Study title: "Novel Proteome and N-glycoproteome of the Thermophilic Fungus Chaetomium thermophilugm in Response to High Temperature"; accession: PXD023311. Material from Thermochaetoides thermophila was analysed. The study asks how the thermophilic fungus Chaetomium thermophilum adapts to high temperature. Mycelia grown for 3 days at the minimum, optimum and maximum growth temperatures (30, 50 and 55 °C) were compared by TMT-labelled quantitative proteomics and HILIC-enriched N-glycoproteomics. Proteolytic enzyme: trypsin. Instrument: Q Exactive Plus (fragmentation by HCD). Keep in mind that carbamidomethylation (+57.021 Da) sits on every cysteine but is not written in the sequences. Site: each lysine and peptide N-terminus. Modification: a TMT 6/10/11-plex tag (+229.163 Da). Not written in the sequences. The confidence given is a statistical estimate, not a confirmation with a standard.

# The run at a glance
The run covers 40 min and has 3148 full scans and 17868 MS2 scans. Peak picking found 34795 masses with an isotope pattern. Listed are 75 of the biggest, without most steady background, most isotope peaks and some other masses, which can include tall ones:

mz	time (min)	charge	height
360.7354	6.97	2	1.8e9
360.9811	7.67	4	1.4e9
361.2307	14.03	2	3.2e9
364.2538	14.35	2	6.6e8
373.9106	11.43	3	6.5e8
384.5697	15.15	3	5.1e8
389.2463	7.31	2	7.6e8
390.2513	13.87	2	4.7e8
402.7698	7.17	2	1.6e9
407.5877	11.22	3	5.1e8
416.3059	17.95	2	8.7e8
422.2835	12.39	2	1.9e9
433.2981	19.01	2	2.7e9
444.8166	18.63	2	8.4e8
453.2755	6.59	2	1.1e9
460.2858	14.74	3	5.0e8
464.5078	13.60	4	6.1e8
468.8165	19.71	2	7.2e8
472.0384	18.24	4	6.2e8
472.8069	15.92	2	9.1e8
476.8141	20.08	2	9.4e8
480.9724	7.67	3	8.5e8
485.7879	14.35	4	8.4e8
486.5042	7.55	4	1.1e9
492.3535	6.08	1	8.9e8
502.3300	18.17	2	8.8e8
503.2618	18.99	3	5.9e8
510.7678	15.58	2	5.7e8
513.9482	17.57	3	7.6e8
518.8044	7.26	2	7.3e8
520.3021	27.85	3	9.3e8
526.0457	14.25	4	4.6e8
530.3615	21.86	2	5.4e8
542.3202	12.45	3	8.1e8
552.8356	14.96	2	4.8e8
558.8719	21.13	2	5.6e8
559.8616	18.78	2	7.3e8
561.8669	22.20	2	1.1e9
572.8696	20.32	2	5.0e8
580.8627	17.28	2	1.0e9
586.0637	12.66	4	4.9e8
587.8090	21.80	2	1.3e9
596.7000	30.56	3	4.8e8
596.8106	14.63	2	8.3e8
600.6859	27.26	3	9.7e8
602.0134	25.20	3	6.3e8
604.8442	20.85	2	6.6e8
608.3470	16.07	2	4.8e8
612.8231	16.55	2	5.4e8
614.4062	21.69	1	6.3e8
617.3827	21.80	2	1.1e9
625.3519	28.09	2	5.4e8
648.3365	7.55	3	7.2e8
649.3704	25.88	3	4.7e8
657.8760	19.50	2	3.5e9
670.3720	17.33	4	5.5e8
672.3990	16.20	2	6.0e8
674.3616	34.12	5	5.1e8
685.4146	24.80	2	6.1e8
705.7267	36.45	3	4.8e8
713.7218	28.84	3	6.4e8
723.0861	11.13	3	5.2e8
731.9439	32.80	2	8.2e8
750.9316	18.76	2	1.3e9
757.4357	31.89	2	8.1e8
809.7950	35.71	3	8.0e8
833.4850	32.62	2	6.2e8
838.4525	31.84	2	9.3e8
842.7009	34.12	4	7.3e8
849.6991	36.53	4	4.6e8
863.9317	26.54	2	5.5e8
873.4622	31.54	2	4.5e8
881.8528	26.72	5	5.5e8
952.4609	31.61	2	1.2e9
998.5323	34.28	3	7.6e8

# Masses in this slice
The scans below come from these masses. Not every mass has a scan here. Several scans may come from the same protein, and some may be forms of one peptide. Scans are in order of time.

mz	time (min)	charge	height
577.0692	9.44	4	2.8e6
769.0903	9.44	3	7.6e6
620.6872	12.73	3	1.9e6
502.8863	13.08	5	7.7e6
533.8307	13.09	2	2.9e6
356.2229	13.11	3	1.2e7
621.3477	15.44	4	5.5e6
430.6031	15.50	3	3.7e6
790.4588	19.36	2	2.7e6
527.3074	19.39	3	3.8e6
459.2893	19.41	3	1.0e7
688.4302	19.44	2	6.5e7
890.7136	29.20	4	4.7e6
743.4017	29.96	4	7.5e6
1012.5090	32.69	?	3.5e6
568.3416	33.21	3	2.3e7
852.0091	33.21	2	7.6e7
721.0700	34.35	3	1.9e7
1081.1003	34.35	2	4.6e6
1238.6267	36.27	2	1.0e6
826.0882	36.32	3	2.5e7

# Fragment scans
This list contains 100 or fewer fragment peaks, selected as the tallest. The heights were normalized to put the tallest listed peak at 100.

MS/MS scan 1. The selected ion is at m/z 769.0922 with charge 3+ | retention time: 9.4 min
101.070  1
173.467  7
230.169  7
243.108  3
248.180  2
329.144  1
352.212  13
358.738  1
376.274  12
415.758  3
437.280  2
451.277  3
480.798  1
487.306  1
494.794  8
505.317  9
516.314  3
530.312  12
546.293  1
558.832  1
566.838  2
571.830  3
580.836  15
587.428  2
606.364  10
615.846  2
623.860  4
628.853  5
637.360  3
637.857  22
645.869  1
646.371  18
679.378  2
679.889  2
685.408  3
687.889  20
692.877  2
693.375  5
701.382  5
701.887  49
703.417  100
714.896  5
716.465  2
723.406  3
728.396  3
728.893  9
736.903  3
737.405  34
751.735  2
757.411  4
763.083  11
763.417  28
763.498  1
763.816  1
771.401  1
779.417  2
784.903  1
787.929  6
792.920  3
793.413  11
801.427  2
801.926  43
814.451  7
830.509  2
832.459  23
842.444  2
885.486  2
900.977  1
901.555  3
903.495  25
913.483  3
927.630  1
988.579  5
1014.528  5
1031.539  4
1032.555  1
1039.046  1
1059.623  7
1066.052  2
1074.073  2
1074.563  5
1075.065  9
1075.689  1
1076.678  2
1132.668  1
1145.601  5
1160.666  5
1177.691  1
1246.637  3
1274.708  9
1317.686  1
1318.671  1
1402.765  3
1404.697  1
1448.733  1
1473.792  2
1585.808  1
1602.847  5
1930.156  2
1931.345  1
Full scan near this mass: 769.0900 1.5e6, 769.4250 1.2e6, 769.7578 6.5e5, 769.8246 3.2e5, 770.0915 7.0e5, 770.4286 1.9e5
Matched peaks: 376.274 y1, 505.317 y2, 606.364 y3, 703.417 y4, 352.212 y4²⁺, 832.459 y5, 903.495 y6, 1145.601 y8, 1246.637 y9, 1317.686 y10, 587.428 b1, 716.465 b2, 358.738 b2²⁺, 830.509 b3, 415.758 b3²⁺, 901.555 b4, 451.277 b4²⁺, 988.579 b5, 494.794 b5²⁺, 1059.623 b6, 530.312 b6²⁺, 1160.666 b7, 580.836 b7²⁺, 1274.708 b8, 637.857 b8²⁺, 1402.765 b9, 701.887 b9²⁺, 1473.792 b10, 737.405 b10²⁺, 1602.847 b11, 801.926 b11²⁺, 900.977 b13²⁺, 487.306 y2-H2O, 685.408 y4-H2O, 814.451 y5-H2O, 885.486 y6-H2O, 1014.528 y7-NH3, 571.830 b7-H2O²⁺, 628.853 b8-H2O²⁺, 692.877 b9-H2O²⁺, 693.375 b9-NH3²⁺, 728.396 b10-H2O²⁺, 728.893 b10-NH3²⁺, 1585.808 b11-NH3, 792.920 b11-H2O²⁺, 793.413 b11-NH3²⁺, 1132.668 a7, 763.083 p-H2O³⁺, 763.417 p-NH3³⁺, 243.108 int(NQ), 329.144 int(QAE), 101.070 Q immonium, 230.169 cleaved tag
Sequences that fit: {"KENASATNQAEPTEK": "almost certain, 99%"}
Protein: PWWP domain-containing protein (CTHT_0009460, G0S0B8, Chaetomium thermophilum)

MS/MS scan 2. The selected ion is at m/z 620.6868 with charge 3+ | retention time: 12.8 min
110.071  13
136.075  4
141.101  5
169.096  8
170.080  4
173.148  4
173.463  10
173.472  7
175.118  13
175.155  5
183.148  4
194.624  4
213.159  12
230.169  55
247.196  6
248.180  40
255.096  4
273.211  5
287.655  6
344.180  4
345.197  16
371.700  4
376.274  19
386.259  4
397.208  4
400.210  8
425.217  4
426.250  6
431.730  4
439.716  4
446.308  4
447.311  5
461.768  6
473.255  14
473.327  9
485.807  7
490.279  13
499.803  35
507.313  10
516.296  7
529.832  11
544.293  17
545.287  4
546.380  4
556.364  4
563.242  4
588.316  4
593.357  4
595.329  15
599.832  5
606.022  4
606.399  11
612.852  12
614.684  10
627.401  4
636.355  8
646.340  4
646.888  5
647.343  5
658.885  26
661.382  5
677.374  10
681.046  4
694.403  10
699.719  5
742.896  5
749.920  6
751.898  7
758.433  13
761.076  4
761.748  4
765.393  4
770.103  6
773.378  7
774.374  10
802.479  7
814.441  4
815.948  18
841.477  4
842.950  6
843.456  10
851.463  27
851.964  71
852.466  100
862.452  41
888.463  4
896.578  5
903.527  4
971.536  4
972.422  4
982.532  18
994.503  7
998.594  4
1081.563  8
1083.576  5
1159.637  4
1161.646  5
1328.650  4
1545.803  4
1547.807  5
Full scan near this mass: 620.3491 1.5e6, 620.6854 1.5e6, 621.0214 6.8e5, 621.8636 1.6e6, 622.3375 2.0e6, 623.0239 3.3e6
Matched peaks: 376.274 y1, 507.313 y2, 636.355 y3, 765.393 y4, 862.452 y5, 431.730 y5²⁺, 658.885 y7²⁺, 694.403 y8²⁺, 758.433 y9²⁺, 345.197 b1, 473.255 b2, 544.293 b3, 998.594 b5, 499.803 b5²⁺, 612.852 b7²⁺, 677.374 b8²⁺, 742.896 b9²⁺, 749.920 y9-NH3²⁺, 516.296 a3, 614.684 p-H2O³⁺, 230.169 cleaved tag
Sequences that fit: {"DQAPKPEEMK": "almost certain, 99%"}
Protein: PWWP domain-containing protein (CTHT_0009460, G0S0B8, Chaetomium thermophilum)

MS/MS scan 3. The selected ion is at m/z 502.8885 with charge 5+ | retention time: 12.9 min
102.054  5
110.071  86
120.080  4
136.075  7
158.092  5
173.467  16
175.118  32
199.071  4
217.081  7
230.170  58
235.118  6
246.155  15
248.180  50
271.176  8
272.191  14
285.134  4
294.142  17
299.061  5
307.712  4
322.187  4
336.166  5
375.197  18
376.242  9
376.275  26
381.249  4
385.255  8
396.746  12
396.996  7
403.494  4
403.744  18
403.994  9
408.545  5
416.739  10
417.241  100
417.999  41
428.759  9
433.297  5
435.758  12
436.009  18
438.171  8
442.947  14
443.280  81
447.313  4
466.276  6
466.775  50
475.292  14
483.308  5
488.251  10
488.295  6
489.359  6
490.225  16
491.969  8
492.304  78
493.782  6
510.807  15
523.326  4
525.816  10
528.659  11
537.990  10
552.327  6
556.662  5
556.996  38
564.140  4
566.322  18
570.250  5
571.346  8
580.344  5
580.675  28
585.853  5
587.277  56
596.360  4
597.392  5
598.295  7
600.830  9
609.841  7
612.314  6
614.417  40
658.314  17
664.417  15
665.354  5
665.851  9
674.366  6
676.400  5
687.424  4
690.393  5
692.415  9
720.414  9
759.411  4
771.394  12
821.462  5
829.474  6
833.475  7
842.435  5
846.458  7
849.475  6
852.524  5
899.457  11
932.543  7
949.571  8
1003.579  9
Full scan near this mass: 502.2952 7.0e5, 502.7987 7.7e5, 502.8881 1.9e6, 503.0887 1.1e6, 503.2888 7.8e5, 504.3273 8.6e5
Matched peaks: 175.118 y1, 246.155 y2, 375.197 y3, 490.225 y4, 587.277 y5, 294.142 y5²⁺, 658.314 y6, 771.394 y7, 842.435 y8, 899.457 y9, 664.417 b6²⁺, 443.280 b6³⁺, 492.304 b7³⁺, 537.990 b8³⁺, 556.996 b9³⁺, 580.675 b10³⁺, 158.092 y1-NH3, 570.250 y5-NH3, 285.134 y5-H2O²⁺, 102.054 E immonium, 110.071 H immonium, 120.080 F immonium, 230.170 cleaved tag
Sequences that fit: {"KGNKPDFHGALAPDEAR": "highly likely, 95%"}
Protein: D-aminoacyl-tRNA deacylase (CTHT_0046160, G0S9K0, Chaetomium thermophilum)

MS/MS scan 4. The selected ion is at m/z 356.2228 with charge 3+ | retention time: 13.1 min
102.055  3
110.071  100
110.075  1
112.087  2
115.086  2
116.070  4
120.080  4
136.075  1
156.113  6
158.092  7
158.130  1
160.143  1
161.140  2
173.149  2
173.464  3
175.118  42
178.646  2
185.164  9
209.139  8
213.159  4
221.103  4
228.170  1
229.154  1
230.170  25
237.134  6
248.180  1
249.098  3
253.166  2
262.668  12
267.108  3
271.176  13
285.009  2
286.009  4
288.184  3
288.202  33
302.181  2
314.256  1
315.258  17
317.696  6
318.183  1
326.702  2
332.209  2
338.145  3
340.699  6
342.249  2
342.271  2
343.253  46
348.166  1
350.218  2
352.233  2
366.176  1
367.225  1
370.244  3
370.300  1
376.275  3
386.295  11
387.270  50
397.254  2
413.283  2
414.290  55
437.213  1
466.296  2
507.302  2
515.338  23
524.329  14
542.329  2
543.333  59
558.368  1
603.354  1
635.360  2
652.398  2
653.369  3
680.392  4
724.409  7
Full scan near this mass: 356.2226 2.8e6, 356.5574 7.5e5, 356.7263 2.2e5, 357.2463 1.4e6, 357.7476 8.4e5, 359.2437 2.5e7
Matched peaks: 175.118 y1, 288.202 y2, 387.270 y3, 524.329 y4, 262.668 y4²⁺, 653.369 y5, 724.409 y6, 343.253 b1, 414.290 b2, 543.333 b3, 680.392 b4, 340.699 b4²⁺, 158.092 y1-NH3, 271.176 y2-NH3, 370.244 y3-NH3, 507.302 y4-NH3, 635.360 y5-H2O, 318.183 y5-H2O²⁺, 315.258 a1, 386.295 a2, 515.338 a3, 652.398 a4, 350.218 p-H2O³⁺, 185.164 int(VL-CO), 209.139 int(HV-CO), 213.159 int(VL), 237.134 int(HV), 249.098 int(EH-H2O), 267.108 int(EH), 338.145 int(AEH), 348.166 int(EHV-H2O), 366.176 int(EHV), 437.213 int(AEHV), 102.055 E immonium, 110.071 H immonium, 112.087 R-NH3 immonium, 230.170 cleaved tag
Sequences that fit: {"LAEHVLR": "almost certain, 99%"}
Protein: Mannose-1-phosphate guanyltransferase (CTHT_0042260, G0SAH0, Chaetomium thermophilum)

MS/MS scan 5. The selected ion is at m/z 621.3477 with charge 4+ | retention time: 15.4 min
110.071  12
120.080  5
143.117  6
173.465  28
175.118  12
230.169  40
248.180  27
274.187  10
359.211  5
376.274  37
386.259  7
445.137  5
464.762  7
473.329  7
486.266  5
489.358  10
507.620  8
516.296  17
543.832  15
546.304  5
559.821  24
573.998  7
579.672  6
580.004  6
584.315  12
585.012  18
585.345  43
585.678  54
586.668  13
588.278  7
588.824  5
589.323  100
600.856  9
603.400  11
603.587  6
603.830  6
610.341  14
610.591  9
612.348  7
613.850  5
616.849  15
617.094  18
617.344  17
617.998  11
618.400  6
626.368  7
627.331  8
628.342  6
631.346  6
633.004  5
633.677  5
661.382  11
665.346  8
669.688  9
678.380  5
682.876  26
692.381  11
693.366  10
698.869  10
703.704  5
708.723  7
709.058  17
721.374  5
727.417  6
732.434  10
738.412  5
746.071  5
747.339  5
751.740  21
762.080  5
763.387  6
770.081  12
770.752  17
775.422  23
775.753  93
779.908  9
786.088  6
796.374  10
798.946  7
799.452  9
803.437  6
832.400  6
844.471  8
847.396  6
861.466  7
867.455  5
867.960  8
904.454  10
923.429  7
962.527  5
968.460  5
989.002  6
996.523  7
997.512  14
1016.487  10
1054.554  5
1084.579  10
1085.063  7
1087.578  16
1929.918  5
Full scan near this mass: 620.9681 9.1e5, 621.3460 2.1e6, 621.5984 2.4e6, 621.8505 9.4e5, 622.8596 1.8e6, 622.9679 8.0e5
Matched peaks: 376.274 y1, 489.358 y2, 603.400 y3, 732.434 y4, 962.527 y6, 559.821 y7²⁺, 698.869 y9²⁺, 763.387 y10²⁺, 628.342 y11³⁺, 708.723 y13³⁺, 359.211 b1, 543.832 b5²⁺, 682.876 b7²⁺, 507.620 b8³⁺, 584.315 b10³⁺, 627.331 b11³⁺, 997.512 b12²⁺, 665.346 b12³⁺, 867.455 b10-NH3²⁺, 989.002 b12-NH3²⁺, 616.849 p-H2O⁴⁺, 617.094 p-NH3⁴⁺, 230.169 cleaved tag, 617.344 p-NH3⁴⁺ iso1, 709.058 y13³⁺ iso1, 867.960 b10-NH3²⁺ iso1
Sequences that fit: {"ELQKEYDRTEENIK": "almost certain, 99%"}
Protein: 26S protease subunit RPT4 (26S protease subunit SUG2)-like protein (CTHT_0003750, G0RZQ0, Chaetomium thermophilum)

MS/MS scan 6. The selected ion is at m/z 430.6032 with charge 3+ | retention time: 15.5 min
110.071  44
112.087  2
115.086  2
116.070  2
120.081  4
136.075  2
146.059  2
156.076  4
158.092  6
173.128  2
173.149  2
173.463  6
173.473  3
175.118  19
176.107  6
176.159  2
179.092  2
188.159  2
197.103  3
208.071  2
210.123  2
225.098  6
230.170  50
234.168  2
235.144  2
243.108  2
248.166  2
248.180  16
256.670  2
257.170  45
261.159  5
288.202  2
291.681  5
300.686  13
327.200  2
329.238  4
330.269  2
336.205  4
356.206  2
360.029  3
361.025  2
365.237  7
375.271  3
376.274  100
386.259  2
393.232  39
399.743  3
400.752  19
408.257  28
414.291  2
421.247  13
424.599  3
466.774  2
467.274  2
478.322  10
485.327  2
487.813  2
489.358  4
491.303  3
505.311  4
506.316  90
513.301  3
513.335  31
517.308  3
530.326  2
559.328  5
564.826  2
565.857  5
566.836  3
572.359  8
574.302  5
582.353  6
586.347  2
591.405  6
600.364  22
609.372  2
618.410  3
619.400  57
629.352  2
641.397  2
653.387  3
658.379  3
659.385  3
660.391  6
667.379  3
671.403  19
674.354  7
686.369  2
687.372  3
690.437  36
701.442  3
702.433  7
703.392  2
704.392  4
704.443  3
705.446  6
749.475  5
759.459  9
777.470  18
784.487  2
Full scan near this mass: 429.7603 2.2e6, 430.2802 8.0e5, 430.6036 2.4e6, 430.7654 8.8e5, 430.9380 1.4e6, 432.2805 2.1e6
Matched peaks: 376.274 y1, 513.335 y2, 257.170 y2²⁺, 600.364 y3, 300.686 y3²⁺, 671.403 y4, 336.205 y4²⁺, 784.487 y5, 393.232 b1, 506.316 b2, 619.400 b3, 690.437 b4, 777.470 b5, 582.353 y3-H2O, 291.681 y3-H2O²⁺, 653.387 y4-H2O, 327.200 y4-H2O²⁺, 759.459 b5-H2O, 365.237 a1, 478.322 a2, 591.405 a3, 749.475 a5, 424.599 p-H2O³⁺, 197.103 int(SH-CO), 225.098 int(SH), 110.071 H immonium, 136.075 Y immonium, 230.170 cleaved tag
Sequences that fit: {"YLIASHK": "almost certain, 99%"}
Protein: NTF2 domain-containing protein (CTHT_0065500, G0SG92, Chaetomium thermophilum)

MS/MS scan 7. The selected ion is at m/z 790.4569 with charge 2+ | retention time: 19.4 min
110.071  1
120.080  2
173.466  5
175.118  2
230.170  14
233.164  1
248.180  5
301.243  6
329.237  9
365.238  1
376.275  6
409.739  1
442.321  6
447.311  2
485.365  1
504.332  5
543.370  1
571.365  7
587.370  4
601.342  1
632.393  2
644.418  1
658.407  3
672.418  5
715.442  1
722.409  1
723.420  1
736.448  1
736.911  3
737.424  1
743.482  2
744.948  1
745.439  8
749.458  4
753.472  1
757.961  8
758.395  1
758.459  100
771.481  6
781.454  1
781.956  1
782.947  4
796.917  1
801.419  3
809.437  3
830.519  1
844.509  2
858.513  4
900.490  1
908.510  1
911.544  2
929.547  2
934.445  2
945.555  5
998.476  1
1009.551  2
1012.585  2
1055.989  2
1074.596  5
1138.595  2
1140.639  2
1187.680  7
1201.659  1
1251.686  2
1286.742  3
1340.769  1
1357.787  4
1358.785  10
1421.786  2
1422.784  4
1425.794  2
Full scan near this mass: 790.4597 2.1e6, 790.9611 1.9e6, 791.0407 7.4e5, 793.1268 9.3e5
Matched peaks: 376.275 y1, 447.311 y2, 504.332 y3, 722.409 y5, 809.437 y6, 908.510 y7, 1009.551 y8, 1138.595 y9, 1251.686 y10, 329.237 b1, 442.321 b2, 571.365 b3, 672.418 b4, 771.481 b5, 858.513 b6, 929.547 b7, 587.370 y4-CH4SO, 658.407 y5-CH4SO, 745.439 y6-CH4SO, 844.509 y7-CH4SO, 945.555 y8-CH4SO, 1074.596 y9-CH4SO, 1187.680 y10-CH4SO, 753.472 b5-H2O, 911.544 b7-H2O, 1012.585 b8-CH4SO, 1140.639 b10-CH4SO, 301.243 a1, 543.370 a3, 644.418 a4, 743.482 a5, 830.519 a6, 758.459 p-CH4SO²⁺, 781.454 p-H2O²⁺, 230.170 cleaved tag, 781.956 p-H2O²⁺ iso1
Sequences that fit: {"VLETVSAM[+15.9949]GAK": "almost certain, 99%"}
Protein: Endopeptidase inhibitor-like protein (CTHT_0005030, G0RY13, Chaetomium thermophilum)

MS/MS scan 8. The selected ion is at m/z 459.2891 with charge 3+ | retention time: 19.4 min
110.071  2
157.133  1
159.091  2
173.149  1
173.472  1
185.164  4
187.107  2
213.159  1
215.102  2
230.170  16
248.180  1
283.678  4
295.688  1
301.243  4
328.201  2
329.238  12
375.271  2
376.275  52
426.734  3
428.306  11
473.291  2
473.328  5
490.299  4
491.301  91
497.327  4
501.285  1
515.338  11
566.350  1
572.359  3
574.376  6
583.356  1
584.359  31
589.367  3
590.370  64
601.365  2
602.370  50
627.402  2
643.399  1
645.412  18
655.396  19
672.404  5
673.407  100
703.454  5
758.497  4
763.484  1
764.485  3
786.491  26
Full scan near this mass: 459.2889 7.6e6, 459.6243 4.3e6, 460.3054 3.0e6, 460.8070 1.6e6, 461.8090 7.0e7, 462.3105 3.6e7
Matched peaks: 376.275 y1, 491.301 y2, 590.370 y3, 295.688 y3²⁺, 703.454 y4, 329.238 b1, 428.306 b2, 515.338 b3, 602.370 b4, 673.407 b5, 786.491 b6, 473.291 y2-H2O, 572.359 y3-H2O, 497.327 b3-H2O, 584.359 b4-H2O, 655.396 b5-H2O, 301.243 a1, 574.376 a4, 645.412 a5, 758.497 a6, 185.164 int(IV-CO), 187.107 int(VS), 213.159 int(IV), 215.102 int(VD), 230.170 cleaved tag
Sequences that fit: {"VVSSAIVDK": "almost certain, 99%"}
Protein: 26S protease subunit RPT4 (26S protease subunit SUG2)-like protein (CTHT_0003750, G0RZQ0, Chaetomium thermophilum)

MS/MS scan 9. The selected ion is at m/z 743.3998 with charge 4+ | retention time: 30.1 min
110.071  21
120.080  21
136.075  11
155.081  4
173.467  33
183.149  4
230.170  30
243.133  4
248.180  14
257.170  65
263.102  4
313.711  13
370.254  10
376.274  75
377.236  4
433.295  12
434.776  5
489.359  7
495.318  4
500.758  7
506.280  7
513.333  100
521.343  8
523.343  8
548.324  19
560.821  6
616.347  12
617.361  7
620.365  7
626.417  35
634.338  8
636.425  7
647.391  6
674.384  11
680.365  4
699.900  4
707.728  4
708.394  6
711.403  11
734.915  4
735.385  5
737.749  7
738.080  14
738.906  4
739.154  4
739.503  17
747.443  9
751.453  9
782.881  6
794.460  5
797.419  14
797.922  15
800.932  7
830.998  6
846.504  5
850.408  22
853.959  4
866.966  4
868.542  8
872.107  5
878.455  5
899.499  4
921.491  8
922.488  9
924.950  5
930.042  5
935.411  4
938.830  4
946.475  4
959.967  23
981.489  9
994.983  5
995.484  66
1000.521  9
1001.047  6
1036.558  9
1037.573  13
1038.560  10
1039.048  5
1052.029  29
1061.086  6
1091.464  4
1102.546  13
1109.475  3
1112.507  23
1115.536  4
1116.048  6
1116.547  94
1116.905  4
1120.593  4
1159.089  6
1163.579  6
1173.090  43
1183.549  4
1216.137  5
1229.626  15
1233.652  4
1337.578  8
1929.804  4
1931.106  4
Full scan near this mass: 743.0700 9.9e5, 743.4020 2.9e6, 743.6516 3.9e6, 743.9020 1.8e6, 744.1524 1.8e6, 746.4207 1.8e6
Matched peaks: 376.274 y1, 513.333 y2, 257.170 y2²⁺, 626.417 y3, 313.711 y3²⁺, 739.503 y4, 370.254 y4²⁺, 868.542 y5, 434.776 y5²⁺, 930.042 y14²⁺, 620.365 y14³⁺, 1061.086 y16²⁺, 707.728 y16³⁺, 377.236 b1, 506.280 b2, 634.338 b3, 735.385 b4, 850.408 b5, 1112.507 b7, 1183.549 b8, 782.881 b11²⁺, 959.967 b14²⁺, 995.484 b15²⁺, 1052.029 b16²⁺, 1116.547 b17²⁺, 1173.090 b18²⁺, 1229.626 b19²⁺, 243.133 int(IE), 263.102 int(DF), 110.071 H immonium, 120.080 F immonium, 230.170 cleaved tag
Sequences that fit: {"FEQTDFDAQPRPWAAIELIHK": "almost certain, 99%"}
Protein: NADH-ubiquinone oxidoreductase-like protein (CTHT_0026400, G0S6J1, Chaetomium thermophilum)

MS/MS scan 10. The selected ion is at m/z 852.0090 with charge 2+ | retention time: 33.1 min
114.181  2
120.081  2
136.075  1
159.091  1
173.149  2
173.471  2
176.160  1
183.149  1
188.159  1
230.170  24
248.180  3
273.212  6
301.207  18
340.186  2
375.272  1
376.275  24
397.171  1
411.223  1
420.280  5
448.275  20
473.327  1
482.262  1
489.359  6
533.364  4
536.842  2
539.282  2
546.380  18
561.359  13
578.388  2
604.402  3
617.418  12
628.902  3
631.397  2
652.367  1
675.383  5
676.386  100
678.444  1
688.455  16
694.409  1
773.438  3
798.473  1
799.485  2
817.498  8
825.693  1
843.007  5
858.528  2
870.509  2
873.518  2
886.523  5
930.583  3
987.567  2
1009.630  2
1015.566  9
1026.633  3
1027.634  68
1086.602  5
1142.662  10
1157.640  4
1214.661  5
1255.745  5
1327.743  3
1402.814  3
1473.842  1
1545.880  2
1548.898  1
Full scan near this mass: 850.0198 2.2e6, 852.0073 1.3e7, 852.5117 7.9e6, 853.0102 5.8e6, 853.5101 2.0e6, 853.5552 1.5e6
Matched peaks: 376.275 y1, 489.359 y2, 546.380 y3, 617.418 y4, 688.455 y5, 817.498 y6, 930.583 y7, 1027.634 y8, 1142.662 y9, 1255.745 y10, 1402.814 y11, 301.207 b1, 448.275 b2, 561.359 b3, 676.386 b4, 773.438 b5, 886.523 b6, 1015.566 b7, 1086.602 b8, 1157.640 b9, 1214.661 b10, 1327.743 b11, 799.485 y6-H2O, 1009.630 y8-H2O, 273.212 a1, 420.280 a2, 533.364 a3, 858.528 a6, 987.567 a7, 843.007 p-H2O²⁺, 340.186 int(PLE), 411.223 int(PLEA), 482.262 int(PLEAA), 539.282 int(PLEAAG), 120.081 F immonium, 230.170 cleaved tag
Sequences that fit: {"AFLDPLEAAGIK": "almost certain, 99%"}
Protein: Phosphoribosylglycinamide formyltransferase (CTHT_0069060, G0SH82, Chaetomium thermophilum)

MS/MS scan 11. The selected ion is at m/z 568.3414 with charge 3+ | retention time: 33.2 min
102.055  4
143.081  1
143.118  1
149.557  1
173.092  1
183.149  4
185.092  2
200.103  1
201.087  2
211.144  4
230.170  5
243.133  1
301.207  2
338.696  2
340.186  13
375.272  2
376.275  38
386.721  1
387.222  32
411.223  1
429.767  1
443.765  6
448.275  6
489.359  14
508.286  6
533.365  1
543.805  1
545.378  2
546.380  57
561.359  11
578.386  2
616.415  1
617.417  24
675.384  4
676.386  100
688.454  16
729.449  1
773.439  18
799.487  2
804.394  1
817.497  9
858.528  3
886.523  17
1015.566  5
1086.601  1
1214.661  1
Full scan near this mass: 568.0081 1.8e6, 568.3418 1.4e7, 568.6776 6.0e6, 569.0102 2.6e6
Same neutral mass as scan 10, at another charge and at about the same time. The peaks in common include scan 10's b8, b10, y1, y2, y3, y4, y5 and y6.
Matched peaks: 376.275 y1, 489.359 y2, 546.380 y3, 617.417 y4, 688.454 y5, 817.497 y6, 301.207 b1, 448.275 b2, 561.359 b3, 676.386 b4, 773.439 b5, 886.523 b6, 1015.566 b7, 1086.601 b8, 1214.661 b10, 799.487 y6-H2O, 533.365 a3, 858.528 a6, 143.081 int(AA), 173.092 int(EA-CO), 183.149 int(PL-CO), 200.103 int(AAG), 201.087 int(EA), 211.144 int(PL), 243.133 int(LE), 340.186 int(PLE), 411.223 int(PLEA), 102.055 E immonium, 230.170 cleaved tag
Sequences that fit: {"AFLDPLEAAGIK": "almost certain, 99%"}
Protein: Phosphoribosylglycinamide formyltransferase (CTHT_0069060, G0SH82, Chaetomium thermophilum)

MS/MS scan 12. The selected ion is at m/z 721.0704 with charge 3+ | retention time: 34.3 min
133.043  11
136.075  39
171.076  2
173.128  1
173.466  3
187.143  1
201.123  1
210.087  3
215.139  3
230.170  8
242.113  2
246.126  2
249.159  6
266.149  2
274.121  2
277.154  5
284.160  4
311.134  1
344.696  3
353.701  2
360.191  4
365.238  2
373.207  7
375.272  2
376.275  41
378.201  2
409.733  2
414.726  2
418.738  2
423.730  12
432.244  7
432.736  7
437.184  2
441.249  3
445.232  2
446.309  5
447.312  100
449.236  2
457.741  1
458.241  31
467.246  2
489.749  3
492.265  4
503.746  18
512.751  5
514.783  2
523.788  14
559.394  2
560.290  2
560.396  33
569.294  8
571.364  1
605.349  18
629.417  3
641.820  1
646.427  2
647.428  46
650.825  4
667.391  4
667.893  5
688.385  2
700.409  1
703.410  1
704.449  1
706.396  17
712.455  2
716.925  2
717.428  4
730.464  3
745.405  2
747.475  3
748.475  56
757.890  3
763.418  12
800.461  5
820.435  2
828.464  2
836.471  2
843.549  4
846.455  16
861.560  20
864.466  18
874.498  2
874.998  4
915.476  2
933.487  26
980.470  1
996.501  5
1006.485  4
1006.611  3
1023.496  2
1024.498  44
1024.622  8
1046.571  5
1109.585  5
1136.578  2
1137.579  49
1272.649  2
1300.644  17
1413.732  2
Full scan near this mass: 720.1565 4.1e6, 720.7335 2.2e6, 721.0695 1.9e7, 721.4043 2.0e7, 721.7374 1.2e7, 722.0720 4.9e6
Matched peaks: 376.275 y1, 447.312 y2, 560.396 y3, 647.428 y4, 748.475 y5, 861.560 y6, 1024.622 y7, 492.265 b2, 605.349 b3, 706.396 b4, 763.418 b5, 864.466 b6, 1024.498 b7, 1137.579 b8, 1300.644 b9, 1413.732 b10, 629.417 y4-H2O, 730.464 y5-H2O, 843.549 y6-H2O, 1006.611 y7-H2O, 688.385 b4-H2O, 745.405 b5-H2O, 846.455 b6-H2O, 1006.485 b7-H2O, 836.471 a6, 996.501 a7, 1109.585 a8, 1272.649 a9, 173.128 int(SL-CO), 187.143 int(LT-CO), 201.123 int(SL), 215.139 int(LT), 246.126 int(CL-CO), 249.159 int(LY-CO), 274.121 int(CL), 277.154 int(LY), 360.191 int(YLT-H2O), 373.207 int(LTGT), 378.201 int(YLT), 437.184 int(CLY), 133.043 C(cam) immonium, 136.075 Y immonium, 230.170 cleaved tag
Sequences that fit: {"DFLTGTCLYLTSLAK": "almost certain, 99%"}
Protein: Mannose-1-phosphate guanyltransferase (CTHT_0042260, G0SAH0, Chaetomium thermophilum)

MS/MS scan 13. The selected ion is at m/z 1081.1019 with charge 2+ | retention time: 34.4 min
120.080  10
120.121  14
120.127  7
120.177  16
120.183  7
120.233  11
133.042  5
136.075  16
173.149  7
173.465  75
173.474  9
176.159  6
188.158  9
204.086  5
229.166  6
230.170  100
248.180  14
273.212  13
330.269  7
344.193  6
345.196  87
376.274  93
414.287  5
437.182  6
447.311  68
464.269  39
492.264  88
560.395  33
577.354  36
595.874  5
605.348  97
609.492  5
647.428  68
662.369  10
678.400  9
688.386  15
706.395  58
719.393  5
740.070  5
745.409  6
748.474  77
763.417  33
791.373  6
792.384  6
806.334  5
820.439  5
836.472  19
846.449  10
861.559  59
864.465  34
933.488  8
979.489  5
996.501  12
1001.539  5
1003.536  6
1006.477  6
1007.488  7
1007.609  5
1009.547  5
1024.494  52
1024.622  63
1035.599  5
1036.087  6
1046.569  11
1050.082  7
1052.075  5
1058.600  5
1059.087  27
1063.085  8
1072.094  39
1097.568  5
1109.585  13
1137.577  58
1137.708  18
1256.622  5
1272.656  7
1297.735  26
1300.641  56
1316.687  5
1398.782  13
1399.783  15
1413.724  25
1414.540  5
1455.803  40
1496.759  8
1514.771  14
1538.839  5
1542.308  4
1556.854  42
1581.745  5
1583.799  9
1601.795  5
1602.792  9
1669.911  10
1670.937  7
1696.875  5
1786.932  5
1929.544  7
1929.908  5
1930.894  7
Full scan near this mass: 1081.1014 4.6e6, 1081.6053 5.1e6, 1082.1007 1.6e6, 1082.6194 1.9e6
The same neutral mass as scan 12, at another charge and at about the same time. The peaks in common include scan 12's b10, y1, y2, y3, y4, y5, y6 and y7.
Matched peaks: 376.274 y1, 447.311 y2, 560.395 y3, 647.428 y4, 748.474 y5, 861.559 y6, 1024.622 y7, 1137.708 y8, 1297.735 y9, 1398.782 y10, 1455.803 y11, 1556.854 y12, 345.196 b1, 492.264 b2, 605.348 b3, 706.395 b4, 763.417 b5, 864.465 b6, 1024.494 b7, 1137.577 b8, 1300.641 b9, 1413.724 b10, 1514.771 b11, 1601.795 b12, 1538.839 y12-H2O, 688.386 b4-H2O, 745.409 b5-H2O, 846.449 b6-H2O, 1006.477 b7-H2O, 1496.759 b11-H2O, 1583.799 b12-H2O, 1696.875 b13-H2O, 464.269 a2, 577.354 a3, 678.400 a4, 836.472 a6, 996.501 a7, 1109.585 a8, 1072.094 p-H2O²⁺, 437.182 int(CLY), 120.080 F immonium, 133.042 C(cam) immonium, 136.075 Y immonium, 230.170 cleaved tag, 1007.488 b7-H2O iso1, 1399.783 y10 iso1
Sequences that fit: {"DFLTGTCLYLTSLAK": "almost certain, 99%"}
Protein: Mannose-1-phosphate guanyltransferase (CTHT_0042260, G0SAH0, Chaetomium thermophilum)

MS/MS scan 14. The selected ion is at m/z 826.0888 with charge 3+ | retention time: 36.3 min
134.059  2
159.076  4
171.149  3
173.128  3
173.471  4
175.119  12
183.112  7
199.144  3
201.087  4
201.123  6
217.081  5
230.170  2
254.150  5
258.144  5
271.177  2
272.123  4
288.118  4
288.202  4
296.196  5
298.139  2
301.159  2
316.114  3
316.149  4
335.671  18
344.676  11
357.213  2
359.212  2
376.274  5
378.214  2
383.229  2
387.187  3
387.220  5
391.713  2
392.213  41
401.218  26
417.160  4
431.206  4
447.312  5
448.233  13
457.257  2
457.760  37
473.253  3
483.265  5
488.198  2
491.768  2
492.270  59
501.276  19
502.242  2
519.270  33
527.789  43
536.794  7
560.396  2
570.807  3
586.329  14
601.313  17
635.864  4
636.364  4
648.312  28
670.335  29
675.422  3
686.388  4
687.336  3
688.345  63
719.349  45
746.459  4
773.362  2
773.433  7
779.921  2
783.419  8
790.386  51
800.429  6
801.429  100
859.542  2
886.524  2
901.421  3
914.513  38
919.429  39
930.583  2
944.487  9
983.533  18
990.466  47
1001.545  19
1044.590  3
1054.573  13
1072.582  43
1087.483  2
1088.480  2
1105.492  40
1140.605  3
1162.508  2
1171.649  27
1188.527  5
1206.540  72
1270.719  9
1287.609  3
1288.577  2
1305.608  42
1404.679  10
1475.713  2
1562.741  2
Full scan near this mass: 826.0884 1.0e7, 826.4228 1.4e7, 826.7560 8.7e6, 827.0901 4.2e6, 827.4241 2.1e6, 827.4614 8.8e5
Matched peaks: 175.119 y1, 288.202 y2, 448.233 y3, 519.270 y4, 648.312 y5, 719.349 y6, 790.386 y7, 919.429 y8, 990.466 y9, 1105.492 y10, 1206.540 y11, 1305.608 y12, 1404.679 y13, 1475.713 y14, 1562.741 y15, 359.212 b1, 473.253 b3, 601.313 b4, 688.345 b5, 801.429 b6, 914.513 b7, 1001.545 b8, 1072.582 b9, 1171.649 b10, 1270.719 b11, 271.177 y2-NH3, 431.206 y3-NH3, 502.242 y4-NH3, 316.149 y5-NH3²⁺, 773.362 y7-NH3, 387.187 y7-NH3²⁺, 901.421 y8-H2O, 1087.483 y10-H2O, 1188.527 y11-H2O, 1287.609 y12-H2O, 1288.577 y12-NH3, 670.335 b5-H2O, 783.419 b6-H2O, 983.533 b8-H2O, 1054.573 b9-H2O, 773.433 a6, 886.524 a7, 1044.590 a9, 159.076 int(SA), 171.149 int(VV-CO), 173.128 int(SL-CO), 183.112 int(SL-H2O), 199.144 int(VV), 201.087 int(AE), 201.123 int(SL), 217.081 int(TD), 258.144 int(SAV), 272.123 int(AEA), 288.118 int(TDA), 316.114 int(DAE), 357.213 int(SAVV), 417.160 int(TDAE), 230.170 cleaved tag, 1088.480 y10-H2O iso1
Sequences that fit: {"EGGQSLISAVVTDAEAAEACLR": "almost certain, 99%"}
Protein: L-serine ammonia-lyase (CTHT_0061490, G0SFB8, Chaetomium thermophilum)

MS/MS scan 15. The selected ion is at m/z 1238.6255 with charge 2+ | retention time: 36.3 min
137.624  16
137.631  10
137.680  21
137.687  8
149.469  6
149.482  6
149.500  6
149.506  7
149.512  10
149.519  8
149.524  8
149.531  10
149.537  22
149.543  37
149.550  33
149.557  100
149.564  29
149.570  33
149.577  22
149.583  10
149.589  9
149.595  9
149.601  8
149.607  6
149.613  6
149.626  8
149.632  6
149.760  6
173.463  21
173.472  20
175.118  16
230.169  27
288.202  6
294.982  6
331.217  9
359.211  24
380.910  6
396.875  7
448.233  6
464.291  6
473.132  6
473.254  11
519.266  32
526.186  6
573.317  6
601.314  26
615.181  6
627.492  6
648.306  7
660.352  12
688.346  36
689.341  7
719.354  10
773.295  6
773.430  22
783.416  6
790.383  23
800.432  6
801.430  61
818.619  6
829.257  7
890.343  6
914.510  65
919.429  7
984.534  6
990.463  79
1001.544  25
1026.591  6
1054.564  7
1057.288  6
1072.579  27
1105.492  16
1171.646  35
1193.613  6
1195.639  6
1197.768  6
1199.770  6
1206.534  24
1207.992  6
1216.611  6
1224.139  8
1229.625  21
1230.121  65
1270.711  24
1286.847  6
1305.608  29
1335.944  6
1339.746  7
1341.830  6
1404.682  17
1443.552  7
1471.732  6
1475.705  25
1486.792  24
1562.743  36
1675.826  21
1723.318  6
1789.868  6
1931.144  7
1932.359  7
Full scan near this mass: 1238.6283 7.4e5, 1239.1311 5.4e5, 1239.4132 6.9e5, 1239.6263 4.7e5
The same neutral mass as scan 14, in a different charge state and at about the same time. Recurring here: that scan's y8, y9, y10, y11, y12, y13, y14 and y15.
Matched peaks: 175.118 y1, 288.202 y2, 448.233 y3, 519.266 y4, 648.306 y5, 719.354 y6, 790.383 y7, 919.429 y8, 990.463 y9, 1105.492 y10, 1206.534 y11, 1305.608 y12, 1404.682 y13, 1475.705 y14, 1562.743 y15, 1675.826 y16, 359.211 b1, 473.254 b3, 601.314 b4, 688.346 b5, 801.430 b6, 914.510 b7, 1001.544 b8, 1072.579 b9, 1171.646 b10, 1270.711 b11, 1486.792 b13, 783.416 b6-H2O, 1054.564 b9-H2O, 331.217 a1, 573.317 a4, 660.352 a5, 773.430 a6, 1229.625 p-H2O²⁺, 1230.121 p-NH3²⁺, 230.169 cleaved tag
Sequences that fit: {"EGGQSLISAVVTDAEAAEACLR": "almost certain, 99%"}
Protein: L-serine ammonia-lyase (CTHT_0061490, G0SFB8, Chaetomium thermophilum)

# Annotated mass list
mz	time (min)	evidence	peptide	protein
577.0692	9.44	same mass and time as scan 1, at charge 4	KENASATNQAEPTEK	PWWP domain-containing protein (G0S0B8)
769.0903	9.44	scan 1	KENASATNQAEPTEK	PWWP domain-containing protein (G0S0B8)
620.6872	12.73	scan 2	DQAPKPEEMK	PWWP domain-containing protein (G0S0B8)
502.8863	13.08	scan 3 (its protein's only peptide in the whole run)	KGNKPDFHGALAPDEAR	D-aminoacyl-tRNA deacylase (G0S9K0) (rests on one peptide)
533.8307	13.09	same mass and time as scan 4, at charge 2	LAEHVLR	Mannose-1-phosphate guanyltransferase (G0SAH0)
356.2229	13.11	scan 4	LAEHVLR	Mannose-1-phosphate guanyltransferase (G0SAH0)
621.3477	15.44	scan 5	ELQKEYDRTEENIK	26S protease subunit RPT4 (26S protease subunit SUG2)-like protein (G0RZQ0)
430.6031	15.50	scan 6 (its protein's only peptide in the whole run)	YLIASHK	NTF2 domain-containing protein (G0SG92) (rests on one peptide)
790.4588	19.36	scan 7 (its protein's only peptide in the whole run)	VLETVSAM[+15.9949]GAK	Endopeptidase inhibitor-like protein (G0RY13) (rests on one peptide)
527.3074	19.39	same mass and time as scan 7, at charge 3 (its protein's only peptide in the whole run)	VLETVSAM[+15.9949]GAK	Endopeptidase inhibitor-like protein (G0RY13) (rests on one peptide)
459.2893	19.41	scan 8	VVSSAIVDK	26S protease subunit RPT4 (26S protease subunit SUG2)-like protein (G0RZQ0)
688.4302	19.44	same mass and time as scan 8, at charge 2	VVSSAIVDK	26S protease subunit RPT4 (26S protease subunit SUG2)-like protein (G0RZQ0)
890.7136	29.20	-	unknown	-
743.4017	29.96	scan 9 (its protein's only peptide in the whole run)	FEQTDFDAQPRPWAAIELIHK	NADH-ubiquinone oxidoreductase-like protein (G0S6J1) (rests on one peptide)
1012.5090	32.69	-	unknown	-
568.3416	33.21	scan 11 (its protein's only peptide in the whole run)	AFLDPLEAAGIK	Phosphoribosylglycinamide formyltransferase (G0SH82) (rests on one peptide)
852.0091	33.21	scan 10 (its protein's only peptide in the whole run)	AFLDPLEAAGIK	Phosphoribosylglycinamide formyltransferase (G0SH82) (rests on one peptide)
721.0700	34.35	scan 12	DFLTGTCLYLTSLAK	Mannose-1-phosphate guanyltransferase (G0SAH0)
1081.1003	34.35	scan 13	DFLTGTCLYLTSLAK	Mannose-1-phosphate guanyltransferase (G0SAH0)
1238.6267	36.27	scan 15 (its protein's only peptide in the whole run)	EGGQSLISAVVTDAEAAEACLR	L-serine ammonia-lyase (G0SFB8) (rests on one peptide)
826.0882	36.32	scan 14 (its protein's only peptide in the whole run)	EGGQSLISAVVTDAEAAEACLR	L-serine ammonia-lyase (G0SFB8) (rests on one peptide)

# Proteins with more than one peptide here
- Scans 1 and 2: 2 peptides of PWWP domain-containing protein (CTHT_0009460, G0S0B8, Chaetomium thermophilum). These scans cover residues 23-37 and 394-403 of its 544 residues.
- Scans 4, 12 and 13: 2 peptides of Mannose-1-phosphate guanyltransferase (CTHT_0042260, G0SAH0, Chaetomium thermophilum). These scans cover residues 92-98 and 225-239 of its 364 residues.
- Scans 5 and 8: 2 peptides of 26S protease subunit RPT4 (26S protease subunit SUG2)-like protein (CTHT_0003750, G0RZQ0, Chaetomium thermophilum). These scans cover residues 37-50 and 200-208 of its 391 residues.